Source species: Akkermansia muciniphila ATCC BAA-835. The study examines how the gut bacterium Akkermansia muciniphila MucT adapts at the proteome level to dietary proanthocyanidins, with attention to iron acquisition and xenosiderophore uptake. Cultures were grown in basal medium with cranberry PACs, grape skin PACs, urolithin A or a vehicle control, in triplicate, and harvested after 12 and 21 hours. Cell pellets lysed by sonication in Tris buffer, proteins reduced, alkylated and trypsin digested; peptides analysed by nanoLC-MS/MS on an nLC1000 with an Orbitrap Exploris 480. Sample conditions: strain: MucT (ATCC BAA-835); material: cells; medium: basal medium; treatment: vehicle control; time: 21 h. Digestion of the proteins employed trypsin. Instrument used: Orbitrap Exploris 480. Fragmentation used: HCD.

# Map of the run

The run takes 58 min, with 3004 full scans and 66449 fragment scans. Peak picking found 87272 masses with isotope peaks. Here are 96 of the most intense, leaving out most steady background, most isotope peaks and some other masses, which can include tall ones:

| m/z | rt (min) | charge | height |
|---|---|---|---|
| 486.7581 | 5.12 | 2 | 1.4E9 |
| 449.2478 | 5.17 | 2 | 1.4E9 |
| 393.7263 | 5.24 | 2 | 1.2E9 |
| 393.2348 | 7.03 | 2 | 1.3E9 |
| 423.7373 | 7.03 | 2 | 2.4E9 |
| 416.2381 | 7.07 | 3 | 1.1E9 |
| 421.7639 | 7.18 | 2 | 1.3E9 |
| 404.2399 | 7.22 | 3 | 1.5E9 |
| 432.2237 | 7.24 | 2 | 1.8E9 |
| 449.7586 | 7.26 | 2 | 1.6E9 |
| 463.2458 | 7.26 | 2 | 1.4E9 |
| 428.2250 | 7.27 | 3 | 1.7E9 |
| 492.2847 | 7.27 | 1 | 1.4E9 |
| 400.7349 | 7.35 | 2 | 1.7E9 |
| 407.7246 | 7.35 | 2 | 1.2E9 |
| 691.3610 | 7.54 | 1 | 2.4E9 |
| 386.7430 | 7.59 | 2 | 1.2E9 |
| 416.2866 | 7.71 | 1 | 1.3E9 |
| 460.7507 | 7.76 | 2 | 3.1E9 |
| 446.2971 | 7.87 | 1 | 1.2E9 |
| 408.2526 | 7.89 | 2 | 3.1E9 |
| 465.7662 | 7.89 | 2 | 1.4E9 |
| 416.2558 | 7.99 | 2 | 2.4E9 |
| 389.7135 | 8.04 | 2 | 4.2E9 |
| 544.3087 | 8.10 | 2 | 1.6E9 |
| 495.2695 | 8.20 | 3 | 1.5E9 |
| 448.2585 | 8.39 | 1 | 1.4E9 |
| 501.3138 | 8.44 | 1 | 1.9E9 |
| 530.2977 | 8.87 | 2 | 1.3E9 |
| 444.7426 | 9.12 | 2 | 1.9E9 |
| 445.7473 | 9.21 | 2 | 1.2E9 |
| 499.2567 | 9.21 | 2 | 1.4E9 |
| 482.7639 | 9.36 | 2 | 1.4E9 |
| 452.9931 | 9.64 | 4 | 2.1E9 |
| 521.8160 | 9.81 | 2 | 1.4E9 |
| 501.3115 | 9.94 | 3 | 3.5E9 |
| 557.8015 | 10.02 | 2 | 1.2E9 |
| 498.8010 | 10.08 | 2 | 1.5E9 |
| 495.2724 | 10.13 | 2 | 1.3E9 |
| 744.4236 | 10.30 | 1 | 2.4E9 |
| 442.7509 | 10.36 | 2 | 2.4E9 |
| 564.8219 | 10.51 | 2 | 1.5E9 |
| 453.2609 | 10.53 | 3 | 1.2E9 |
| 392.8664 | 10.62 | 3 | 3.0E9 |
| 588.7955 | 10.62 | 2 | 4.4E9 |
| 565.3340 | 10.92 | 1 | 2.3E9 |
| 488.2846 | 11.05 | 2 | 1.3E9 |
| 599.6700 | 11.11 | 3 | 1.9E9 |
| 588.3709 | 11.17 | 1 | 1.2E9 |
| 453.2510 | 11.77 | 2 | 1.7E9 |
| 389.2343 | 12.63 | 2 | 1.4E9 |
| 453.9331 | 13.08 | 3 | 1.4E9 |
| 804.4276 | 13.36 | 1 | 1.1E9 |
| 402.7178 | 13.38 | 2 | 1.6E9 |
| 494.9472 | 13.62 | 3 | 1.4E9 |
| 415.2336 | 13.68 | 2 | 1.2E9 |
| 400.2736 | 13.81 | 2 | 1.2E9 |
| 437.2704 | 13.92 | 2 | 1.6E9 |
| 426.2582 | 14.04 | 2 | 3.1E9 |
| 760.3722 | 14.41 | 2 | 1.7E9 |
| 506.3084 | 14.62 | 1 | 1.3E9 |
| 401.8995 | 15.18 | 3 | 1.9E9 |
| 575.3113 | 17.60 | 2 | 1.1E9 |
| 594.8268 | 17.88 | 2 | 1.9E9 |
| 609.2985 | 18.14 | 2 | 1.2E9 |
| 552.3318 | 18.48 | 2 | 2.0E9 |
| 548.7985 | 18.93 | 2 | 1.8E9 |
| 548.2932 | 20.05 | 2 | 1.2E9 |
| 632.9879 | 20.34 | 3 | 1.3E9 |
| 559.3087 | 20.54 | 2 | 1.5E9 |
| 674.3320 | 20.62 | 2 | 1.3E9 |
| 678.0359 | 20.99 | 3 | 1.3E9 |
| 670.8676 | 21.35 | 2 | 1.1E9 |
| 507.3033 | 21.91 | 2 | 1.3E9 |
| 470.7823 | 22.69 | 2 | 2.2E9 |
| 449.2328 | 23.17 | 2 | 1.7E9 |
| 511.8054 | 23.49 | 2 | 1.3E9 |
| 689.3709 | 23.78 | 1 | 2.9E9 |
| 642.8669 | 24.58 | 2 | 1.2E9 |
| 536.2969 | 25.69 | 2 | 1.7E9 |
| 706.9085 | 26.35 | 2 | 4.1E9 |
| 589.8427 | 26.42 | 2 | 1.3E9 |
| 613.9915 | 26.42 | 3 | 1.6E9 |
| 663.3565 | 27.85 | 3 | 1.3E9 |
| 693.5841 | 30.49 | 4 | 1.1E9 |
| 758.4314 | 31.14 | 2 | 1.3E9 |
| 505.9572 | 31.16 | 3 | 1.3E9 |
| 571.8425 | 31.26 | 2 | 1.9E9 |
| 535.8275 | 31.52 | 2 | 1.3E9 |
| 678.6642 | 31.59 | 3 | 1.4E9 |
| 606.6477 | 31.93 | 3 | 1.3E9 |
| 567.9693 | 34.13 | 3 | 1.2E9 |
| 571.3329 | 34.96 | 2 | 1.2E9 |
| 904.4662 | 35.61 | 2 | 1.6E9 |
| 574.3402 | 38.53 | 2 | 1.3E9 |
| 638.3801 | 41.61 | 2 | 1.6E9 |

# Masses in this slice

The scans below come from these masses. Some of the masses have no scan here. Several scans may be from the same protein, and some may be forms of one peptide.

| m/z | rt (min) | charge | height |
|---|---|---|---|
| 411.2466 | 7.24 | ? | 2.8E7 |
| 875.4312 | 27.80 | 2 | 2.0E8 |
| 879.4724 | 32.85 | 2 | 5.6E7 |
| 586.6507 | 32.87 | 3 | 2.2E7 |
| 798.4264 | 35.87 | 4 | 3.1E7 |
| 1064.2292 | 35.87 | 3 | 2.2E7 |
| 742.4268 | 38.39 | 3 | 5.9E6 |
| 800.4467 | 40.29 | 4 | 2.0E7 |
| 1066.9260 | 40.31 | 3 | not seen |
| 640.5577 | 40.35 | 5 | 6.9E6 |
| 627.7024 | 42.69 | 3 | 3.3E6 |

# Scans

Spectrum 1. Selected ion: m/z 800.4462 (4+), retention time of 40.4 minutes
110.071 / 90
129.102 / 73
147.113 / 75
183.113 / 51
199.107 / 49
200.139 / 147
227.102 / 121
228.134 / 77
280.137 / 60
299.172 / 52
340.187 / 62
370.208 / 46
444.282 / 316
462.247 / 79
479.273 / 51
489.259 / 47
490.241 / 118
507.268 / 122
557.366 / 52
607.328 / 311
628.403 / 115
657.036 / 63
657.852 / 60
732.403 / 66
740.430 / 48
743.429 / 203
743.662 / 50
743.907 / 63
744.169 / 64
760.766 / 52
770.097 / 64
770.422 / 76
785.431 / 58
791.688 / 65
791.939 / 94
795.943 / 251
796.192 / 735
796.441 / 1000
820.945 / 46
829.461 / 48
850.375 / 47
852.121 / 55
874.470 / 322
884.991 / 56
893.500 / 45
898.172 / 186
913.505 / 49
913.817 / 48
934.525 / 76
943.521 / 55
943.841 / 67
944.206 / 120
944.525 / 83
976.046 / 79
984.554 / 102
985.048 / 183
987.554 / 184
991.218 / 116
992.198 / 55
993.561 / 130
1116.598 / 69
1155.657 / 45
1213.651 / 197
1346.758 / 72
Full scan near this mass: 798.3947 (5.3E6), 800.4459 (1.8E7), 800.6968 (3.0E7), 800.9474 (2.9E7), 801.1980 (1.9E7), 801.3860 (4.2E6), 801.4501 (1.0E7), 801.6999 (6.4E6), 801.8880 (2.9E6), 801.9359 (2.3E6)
Match: QVAAHPDAVALIVRSEKVTPEIMDALPSLK
P(correct): 99%
Alternative assignments: none found
Protein: D-3-phosphoglycerate dehydrogenase (Amuc_0705, B2UQ07)
Assigned peaks:
  110.071 imm(H)
  129.102 y1-18
  147.113 y1
  199.107 int(TP)
  200.139 a2
  227.102 int(PE)
  228.134 b2
  299.172 b3
  340.187 int(PEI)
  370.208 b4
  444.282 y4
  479.273 a5
  489.259 b5-18
  490.241 b5-17
  507.268 b5
  557.366 y5
  607.328 y11^2
  628.403 y6
  657.852 y12^2
  743.429 y7
  743.662 y28^4
  743.907 y28^4 iso1
  795.943 precursor-18^4
  796.192 precursor-17^4
  796.441 precursor-17^4 iso1
  820.945 b16-17^2
  829.461 b16^2
  874.470 y8
  884.991 b17-17^2
  893.500 b17^2
  898.172 y25^3
  934.525 b18-17^2
  984.554 b19-18^2
  985.048 b19-17^2
  987.554 y9
  991.218 y28^3
  993.561 b19^2
  1116.598 y10
  1155.657 y21^2
  1213.651 y11
  1346.758 y25^2

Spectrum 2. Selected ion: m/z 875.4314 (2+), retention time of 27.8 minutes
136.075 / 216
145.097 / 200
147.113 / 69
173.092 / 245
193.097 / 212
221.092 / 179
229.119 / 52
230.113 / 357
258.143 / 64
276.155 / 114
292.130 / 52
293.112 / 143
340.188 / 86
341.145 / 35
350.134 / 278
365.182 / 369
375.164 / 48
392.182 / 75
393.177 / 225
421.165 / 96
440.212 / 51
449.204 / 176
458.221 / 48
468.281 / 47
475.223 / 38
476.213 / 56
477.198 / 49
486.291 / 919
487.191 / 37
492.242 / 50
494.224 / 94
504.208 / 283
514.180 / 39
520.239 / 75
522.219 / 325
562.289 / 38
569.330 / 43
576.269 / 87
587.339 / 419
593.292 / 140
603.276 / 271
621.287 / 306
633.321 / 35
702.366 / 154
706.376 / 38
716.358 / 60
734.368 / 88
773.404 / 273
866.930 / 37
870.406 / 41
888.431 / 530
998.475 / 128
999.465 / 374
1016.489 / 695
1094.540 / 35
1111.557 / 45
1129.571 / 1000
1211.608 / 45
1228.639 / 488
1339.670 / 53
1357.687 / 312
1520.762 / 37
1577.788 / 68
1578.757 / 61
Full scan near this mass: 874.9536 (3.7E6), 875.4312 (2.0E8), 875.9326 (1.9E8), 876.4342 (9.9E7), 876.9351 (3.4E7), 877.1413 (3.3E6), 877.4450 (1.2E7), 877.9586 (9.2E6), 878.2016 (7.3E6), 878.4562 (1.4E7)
Match: TAGYEVIQDADTPLEK
P(correct): 99%
Alternative assignments: none found
Protein: D-3-phosphoglycerate dehydrogenase (Amuc_0705, B2UQ07)
Assigned peaks:
  136.075 imm(Y)
  145.097 a2
  147.113 y1
  173.092 b2
  193.097 int(GY-28)
  221.092 int(GY)
  229.119 int(EV)
  230.113 b3
  258.143 y2-18
  276.155 y2
  292.130 int(AGY)
  293.112 int(YE)
  340.188 int(PLE)
  350.134 int(GYE)
  365.182 a4
  375.164 b4-18
  392.182 int(YEV)
  393.177 b4
  449.204 int(GYEV)
  468.281 y4-18
  486.291 y4
  494.224 a5
  504.208 b5-18
  522.219 b5
  569.330 y5-18
  587.339 y5
  593.292 a6
  603.276 b6-18
  621.287 b6
  702.366 y6
  706.376 a7
  716.358 b7-18
  734.368 b7
  773.404 y7
  888.431 y8
  998.475 y9-18
  999.465 y9-17
  1016.489 y9
  1111.557 y10-18
  1129.571 y10
  1211.608 y11-17
  1228.639 y11
  1339.670 y12-18
  1357.687 y12

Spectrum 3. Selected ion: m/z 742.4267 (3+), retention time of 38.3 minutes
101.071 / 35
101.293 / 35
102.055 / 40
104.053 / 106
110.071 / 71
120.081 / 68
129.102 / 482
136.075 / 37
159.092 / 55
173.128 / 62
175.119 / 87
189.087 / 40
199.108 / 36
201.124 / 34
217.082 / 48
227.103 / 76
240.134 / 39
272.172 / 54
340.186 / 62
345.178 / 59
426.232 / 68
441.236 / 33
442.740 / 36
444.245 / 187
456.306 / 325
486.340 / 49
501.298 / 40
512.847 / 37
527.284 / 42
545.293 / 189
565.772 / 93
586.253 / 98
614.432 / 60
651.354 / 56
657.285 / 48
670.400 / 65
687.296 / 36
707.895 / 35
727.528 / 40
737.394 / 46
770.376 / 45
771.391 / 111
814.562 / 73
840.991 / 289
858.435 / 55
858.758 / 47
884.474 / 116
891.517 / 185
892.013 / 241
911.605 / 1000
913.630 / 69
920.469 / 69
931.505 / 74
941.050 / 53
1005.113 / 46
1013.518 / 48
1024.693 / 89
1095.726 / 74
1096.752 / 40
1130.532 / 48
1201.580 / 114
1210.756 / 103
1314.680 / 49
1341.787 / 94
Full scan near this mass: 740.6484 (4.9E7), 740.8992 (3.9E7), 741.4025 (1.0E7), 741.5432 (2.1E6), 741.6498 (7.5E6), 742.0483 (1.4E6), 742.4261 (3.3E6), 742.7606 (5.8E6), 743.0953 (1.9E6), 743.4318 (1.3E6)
Match: SEKVTPEIMDALPSLKLVVR
P(correct): 99%
Alternative assignments: none found
Protein: D-3-phosphoglycerate dehydrogenase (Amuc_0705, B2UQ07)
Assigned peaks:
  102.055 imm(E)
  104.053 imm(M)
  173.128 int(VT-28)
  175.119 y1
  189.087 a2
  199.108 int(TP)
  201.124 int(VT)
  217.082 b2
  227.103 int(PE)
  340.186 int(PEI)
  345.178 b3
  426.232 b4-18
  441.236 int(TPEI)
  442.740 b8^2
  444.245 b4
  456.306 y8^2
  486.340 y4
  512.847 y9^2
  527.284 b5-18
  545.293 b5
  565.772 b10^2
  586.253 int(PEIMD)
  614.432 y5
  670.400 y18^3
  727.528 y6
  771.391 b7
  814.562 y7
  840.991 y15^2
  884.474 b8
  891.517 y16^2
  892.013 y16^2 iso1
  911.605 y8
  941.050 y17^2
  1024.693 y9
  1095.726 y10
  1130.532 b10
  1201.580 b11
  1210.756 y11
  1341.787 y12

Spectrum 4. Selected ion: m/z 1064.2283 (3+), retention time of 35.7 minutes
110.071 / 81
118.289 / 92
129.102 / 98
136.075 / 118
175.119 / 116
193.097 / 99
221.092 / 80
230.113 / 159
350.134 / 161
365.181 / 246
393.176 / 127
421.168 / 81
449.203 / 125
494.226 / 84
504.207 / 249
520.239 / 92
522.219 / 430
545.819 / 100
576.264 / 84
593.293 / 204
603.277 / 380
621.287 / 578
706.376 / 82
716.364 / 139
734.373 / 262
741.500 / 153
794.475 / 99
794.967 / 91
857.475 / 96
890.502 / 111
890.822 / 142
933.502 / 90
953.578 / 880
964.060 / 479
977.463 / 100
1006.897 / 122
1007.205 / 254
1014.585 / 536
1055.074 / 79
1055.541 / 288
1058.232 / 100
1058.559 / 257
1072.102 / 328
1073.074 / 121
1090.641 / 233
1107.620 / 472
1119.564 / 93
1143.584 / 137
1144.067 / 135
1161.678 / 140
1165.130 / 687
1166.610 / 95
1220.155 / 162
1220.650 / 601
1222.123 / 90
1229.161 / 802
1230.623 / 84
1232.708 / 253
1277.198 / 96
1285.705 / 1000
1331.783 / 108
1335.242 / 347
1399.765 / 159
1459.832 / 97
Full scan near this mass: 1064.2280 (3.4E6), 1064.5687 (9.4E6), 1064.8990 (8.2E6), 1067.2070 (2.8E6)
Relative to scan 2, this peptide measures about 1440.81 Da heavier. Shared peaks include scan 2's b3, b4, b5, b6 and b7.
Match: TAGYEVIQDADTPLEKQVAAHPDAVALIVR
P(correct): 99%
Alternative assignments: none found
Protein: D-3-phosphoglycerate dehydrogenase (Amuc_0705, B2UQ07)
Assigned peaks:
  110.071 imm(H)
  136.075 imm(Y)
  175.119 y1
  193.097 int(GY-28)
  221.092 int(GY)
  230.113 b3
  350.134 int(GYE)
  365.181 a4
  393.176 b4
  449.203 int(GYEV)
  494.226 a5
  504.207 b5-18
  522.219 b5
  545.819 y10^2
  593.293 a6
  603.277 b6-18
  621.287 b6
  706.376 a7
  716.364 b7-18
  734.373 b7
  741.500 y7
  794.475 y15^2
  953.578 y9
  964.060 y18^2
  977.463 b9
  1014.585 y19^2
  1058.232 precursor-18^3
  1058.559 precursor-17^3
  1072.102 y20^2
  1090.641 y10
  1107.620 y21^2
  1119.564 b21^2
  1161.678 y11
  1165.130 y22^2
  1220.155 y23-18^2
  1220.650 y23-17^2
  1229.161 y23^2
  1232.708 y12
  1277.198 y24-17^2
  1285.705 y24^2
  1331.783 y13
  1335.242 y25^2
  1399.765 y26^2
  1459.832 y14

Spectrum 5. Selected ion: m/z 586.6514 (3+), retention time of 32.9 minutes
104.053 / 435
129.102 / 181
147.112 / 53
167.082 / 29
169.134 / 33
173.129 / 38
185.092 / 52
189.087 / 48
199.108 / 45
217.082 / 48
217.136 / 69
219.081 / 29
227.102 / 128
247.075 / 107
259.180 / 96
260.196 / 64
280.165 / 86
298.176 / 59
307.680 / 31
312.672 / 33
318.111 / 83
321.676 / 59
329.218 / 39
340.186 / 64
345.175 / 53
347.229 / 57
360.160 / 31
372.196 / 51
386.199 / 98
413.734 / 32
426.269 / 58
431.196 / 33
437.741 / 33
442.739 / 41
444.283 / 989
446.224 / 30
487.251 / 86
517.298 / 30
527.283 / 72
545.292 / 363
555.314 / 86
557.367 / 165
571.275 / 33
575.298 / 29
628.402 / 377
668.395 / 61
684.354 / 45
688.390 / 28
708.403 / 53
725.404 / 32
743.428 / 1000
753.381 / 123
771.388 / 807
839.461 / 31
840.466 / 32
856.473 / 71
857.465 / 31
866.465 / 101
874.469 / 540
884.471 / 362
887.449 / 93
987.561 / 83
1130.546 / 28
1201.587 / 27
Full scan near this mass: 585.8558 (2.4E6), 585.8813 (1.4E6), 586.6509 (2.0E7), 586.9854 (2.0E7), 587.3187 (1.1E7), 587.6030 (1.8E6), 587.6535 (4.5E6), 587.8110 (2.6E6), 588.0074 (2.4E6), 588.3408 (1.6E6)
Relative to scan 3, the neutral mass is about 467.33 Da lighter. Shared peaks include that scan's b2, b3, b5, b7, b8, b8^2, b10 and b11. Moved by the same mass: scan 3's y5 to 147.112 (y1 here), y6 to 260.196 (y2 here), y7 to 347.229 (y3 here), y8 to 444.283 (y4 here), y9 to 557.367 (y5 here).
Match: SEKVTPEIMDALPSLK
P(correct): 99%
Alternative assignments: none found
Protein: D-3-phosphoglycerate dehydrogenase (Amuc_0705, B2UQ07)
Assigned peaks:
  104.053 imm(M)
  129.102 y1-18
  147.112 y1
  167.082 int(PS-18)
  185.092 int(PS)
  189.087 a2
  199.108 int(TP)
  217.082 b2
  219.081 int(MD-28)
  227.102 int(PE)
  247.075 int(MD)
  260.196 y2
  280.165 int(VTP-18)
  298.176 int(VTP)
  312.672 b6-18^2
  318.111 int(MDA)
  321.676 b6^2
  329.218 y3-18
  340.186 int(PEI)
  345.175 b3
  347.229 y3
  360.160 int(IMD)
  386.199 b7^2
  426.269 y4-18
  431.196 int(IMDA)
  437.741 y8^2
  442.739 b8^2
  444.283 y4
  517.298 a5
  527.283 b5-18
  545.292 b5
  557.367 y5
  628.402 y6
  743.428 y7
  753.381 b7-18
  771.388 b7
  856.473 a8
  866.465 b8-18
  874.469 y8
  884.471 b8
  987.561 y9
  1130.546 b10
  1201.587 b11

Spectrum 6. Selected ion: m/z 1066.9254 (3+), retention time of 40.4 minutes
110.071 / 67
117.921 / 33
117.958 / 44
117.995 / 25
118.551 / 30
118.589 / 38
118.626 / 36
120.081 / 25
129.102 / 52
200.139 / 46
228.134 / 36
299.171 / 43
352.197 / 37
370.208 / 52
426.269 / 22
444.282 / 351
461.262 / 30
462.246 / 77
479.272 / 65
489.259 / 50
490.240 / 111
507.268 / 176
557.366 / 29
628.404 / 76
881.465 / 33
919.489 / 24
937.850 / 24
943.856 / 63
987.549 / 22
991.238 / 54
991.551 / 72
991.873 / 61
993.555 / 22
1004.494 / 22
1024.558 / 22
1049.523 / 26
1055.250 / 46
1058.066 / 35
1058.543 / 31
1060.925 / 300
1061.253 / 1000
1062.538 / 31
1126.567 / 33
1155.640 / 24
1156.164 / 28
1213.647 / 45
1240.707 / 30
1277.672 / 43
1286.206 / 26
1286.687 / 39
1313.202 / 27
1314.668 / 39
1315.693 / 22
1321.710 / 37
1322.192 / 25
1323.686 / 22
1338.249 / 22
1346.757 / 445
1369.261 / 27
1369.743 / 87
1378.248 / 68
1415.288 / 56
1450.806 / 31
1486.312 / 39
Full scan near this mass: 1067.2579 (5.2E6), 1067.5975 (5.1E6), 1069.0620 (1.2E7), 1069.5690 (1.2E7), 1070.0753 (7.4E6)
Same neutral mass as scan 1, in a different charge state and at about the same time. Shared peaks include scan 1's b19^2, y4, y5, y6, y9, y11, y21^2 and y25^2.
Match: QVAAHPDAVALIVRSEKVTPEIMDALPSLK
P(correct): 90%
Alternative assignments: none found
Protein: D-3-phosphoglycerate dehydrogenase (Amuc_0705, B2UQ07)
Assigned peaks:
  110.071 imm(H)
  129.102 y1-18
  200.139 a2
  228.134 b2
  299.171 b3
  352.197 b4-18
  370.208 b4
  426.269 y4-18
  444.282 y4
  479.272 a5
  489.259 b5-18
  490.240 b5-17
  507.268 b5
  557.366 y5
  628.404 y6
  987.549 y9
  993.555 b19^2
  1060.925 precursor-18^3
  1061.253 precursor-17^3
  1155.640 y21^2
  1213.647 y11
  1240.707 y23^2
  1277.672 b24-17^2
  1286.206 b24^2
  1313.202 b25-17^2
  1321.710 b25^2
  1338.249 y25-17^2
  1346.757 y25^2
  1369.261 b26-18^2
  1369.743 b26-17^2
  1378.248 b26^2
  1415.288 y26^2
  1450.806 y27^2
  1486.312 y28^2

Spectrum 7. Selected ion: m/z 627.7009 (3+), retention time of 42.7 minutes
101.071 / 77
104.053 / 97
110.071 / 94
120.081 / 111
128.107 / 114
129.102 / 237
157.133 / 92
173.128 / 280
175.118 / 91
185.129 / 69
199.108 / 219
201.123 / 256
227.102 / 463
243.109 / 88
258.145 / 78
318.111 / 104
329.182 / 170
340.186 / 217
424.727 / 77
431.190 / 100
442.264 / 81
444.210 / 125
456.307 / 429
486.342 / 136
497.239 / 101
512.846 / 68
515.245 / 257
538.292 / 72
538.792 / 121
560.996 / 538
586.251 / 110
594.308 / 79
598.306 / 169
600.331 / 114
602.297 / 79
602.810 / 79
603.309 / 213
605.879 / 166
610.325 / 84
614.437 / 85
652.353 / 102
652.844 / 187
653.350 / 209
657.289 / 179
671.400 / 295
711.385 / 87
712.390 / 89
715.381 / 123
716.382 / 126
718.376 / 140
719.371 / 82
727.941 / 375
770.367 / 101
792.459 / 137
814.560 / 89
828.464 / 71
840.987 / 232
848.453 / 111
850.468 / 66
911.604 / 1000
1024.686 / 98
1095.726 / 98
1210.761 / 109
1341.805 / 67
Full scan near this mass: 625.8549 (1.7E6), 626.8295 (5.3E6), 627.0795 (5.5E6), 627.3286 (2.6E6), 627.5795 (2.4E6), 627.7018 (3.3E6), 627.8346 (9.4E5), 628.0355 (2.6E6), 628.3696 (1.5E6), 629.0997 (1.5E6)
Against scan 3, this peptide measures about 344.18 Da lighter. Recurring here: scan 3's y8, y8^2, y9, y9^2, y10, y11, y12 and y15^2.
Match: VTPEIMDALPSLKLVVR
P(correct): 99%
Alternative assignments: none found
Protein: D-3-phosphoglycerate dehydrogenase (Amuc_0705, B2UQ07)
Assigned peaks:
  104.053 imm(M)
  173.128 a2
  175.118 y1
  201.123 b2
  318.111 int(MDA)
  340.186 int(PEI)
  456.307 y8^2
  486.342 y4
  512.846 y9^2
  560.996 y15^3
  586.251 int(PEIMD)
  605.879 y11^2
  614.437 y5
  657.289 int(PEIMDA)
  671.400 y12^2
  727.941 y13^2
  792.459 y14^2
  814.560 y7
  840.987 y15^2
  911.604 y8
  1024.686 y9
  1095.726 y10
  1210.761 y11
  1341.805 y12

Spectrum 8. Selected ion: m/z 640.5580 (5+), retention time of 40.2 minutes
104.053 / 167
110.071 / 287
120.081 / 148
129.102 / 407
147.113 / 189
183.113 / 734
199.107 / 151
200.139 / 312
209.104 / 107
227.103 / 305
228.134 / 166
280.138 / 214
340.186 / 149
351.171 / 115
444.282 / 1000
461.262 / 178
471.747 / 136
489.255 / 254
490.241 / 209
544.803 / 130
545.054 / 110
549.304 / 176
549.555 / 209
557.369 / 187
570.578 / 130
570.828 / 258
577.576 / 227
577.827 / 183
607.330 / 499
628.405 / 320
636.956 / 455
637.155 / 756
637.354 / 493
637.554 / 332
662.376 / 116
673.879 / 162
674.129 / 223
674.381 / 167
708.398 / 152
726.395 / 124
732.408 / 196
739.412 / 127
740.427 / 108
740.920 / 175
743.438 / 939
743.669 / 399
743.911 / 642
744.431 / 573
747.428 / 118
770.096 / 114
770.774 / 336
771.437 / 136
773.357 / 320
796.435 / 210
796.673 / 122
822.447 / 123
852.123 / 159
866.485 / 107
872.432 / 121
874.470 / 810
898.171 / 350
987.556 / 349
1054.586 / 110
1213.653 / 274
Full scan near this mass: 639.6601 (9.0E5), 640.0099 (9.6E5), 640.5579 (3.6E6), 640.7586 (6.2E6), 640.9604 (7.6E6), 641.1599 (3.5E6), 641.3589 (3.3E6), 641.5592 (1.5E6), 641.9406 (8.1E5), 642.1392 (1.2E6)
Same neutral mass as scan 6, at another charge and at about the same time. The peaks in common include that scan's b2, y4, y5, y6, y9 and y11.
Match: QVAAHPDAVALIVRSEKVTPEIMDALPSLK
P(correct): 90%
Alternative assignments: none found
Protein: D-3-phosphoglycerate dehydrogenase (Amuc_0705, B2UQ07)
Assigned peaks:
  104.053 imm(M)
  110.071 imm(H)
  129.102 y1-18
  147.113 y1
  199.107 int(TP)
  200.139 a2
  209.104 int(AH)
  227.103 int(PE)
  228.134 b2
  340.186 int(PEI)
  351.171 b7-18^2
  444.282 y4
  471.747 b10-18^2
  489.255 b5-18
  490.241 b5-17
  557.369 y5
  607.330 y11^2
  628.405 y6
  636.956 precursor-18^5
  637.155 precursor-17^5
  637.354 precursor-17^5 iso1
  637.554 precursor-17^5 iso2
  726.395 y7-17
  743.438 y7
  770.774 y21^3
  771.437 y14^2
  773.357 b8-17
  872.432 b9-17
  874.470 y8
  898.171 y25^3
  987.556 y9
  1054.586 y19-18^2
  1213.653 y11

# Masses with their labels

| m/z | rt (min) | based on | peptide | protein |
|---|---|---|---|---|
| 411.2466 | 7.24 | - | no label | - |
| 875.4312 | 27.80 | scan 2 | TAGYEVIQDADTPLEK | D-3-phosphoglycerate dehydrogenase (B2UQ07) |
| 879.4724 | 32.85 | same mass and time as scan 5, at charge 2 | SEKVTPEIMDALPSLK | D-3-phosphoglycerate dehydrogenase (B2UQ07) |
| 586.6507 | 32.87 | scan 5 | SEKVTPEIMDALPSLK | D-3-phosphoglycerate dehydrogenase (B2UQ07) |
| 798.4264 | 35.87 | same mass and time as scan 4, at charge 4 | TAGYEVIQDADTPLEKQVAAHPDAVALIVR | D-3-phosphoglycerate dehydrogenase (B2UQ07) |
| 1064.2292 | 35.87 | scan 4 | TAGYEVIQDADTPLEKQVAAHPDAVALIVR | D-3-phosphoglycerate dehydrogenase (B2UQ07) |
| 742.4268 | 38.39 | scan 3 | SEKVTPEIMDALPSLKLVVR | D-3-phosphoglycerate dehydrogenase (B2UQ07) |
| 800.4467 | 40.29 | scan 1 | QVAAHPDAVALIVRSEKVTPEIMDALPSLK | D-3-phosphoglycerate dehydrogenase (B2UQ07) |
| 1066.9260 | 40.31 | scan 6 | QVAAHPDAVALIVRSEKVTPEIMDALPSLK | D-3-phosphoglycerate dehydrogenase (B2UQ07) |
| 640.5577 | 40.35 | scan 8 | QVAAHPDAVALIVRSEKVTPEIMDALPSLK | D-3-phosphoglycerate dehydrogenase (B2UQ07) |
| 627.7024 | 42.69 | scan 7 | VTPEIMDALPSLKLVVR | D-3-phosphoglycerate dehydrogenase (B2UQ07) |

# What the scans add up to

- Scans 1, 2, 3, 4, 5, 6, 7 and 8: 6 peptides of D-3-phosphoglycerate dehydrogenase (Amuc_0705, B2UQ07). These scans cover residues 20-69 of its 523 residues.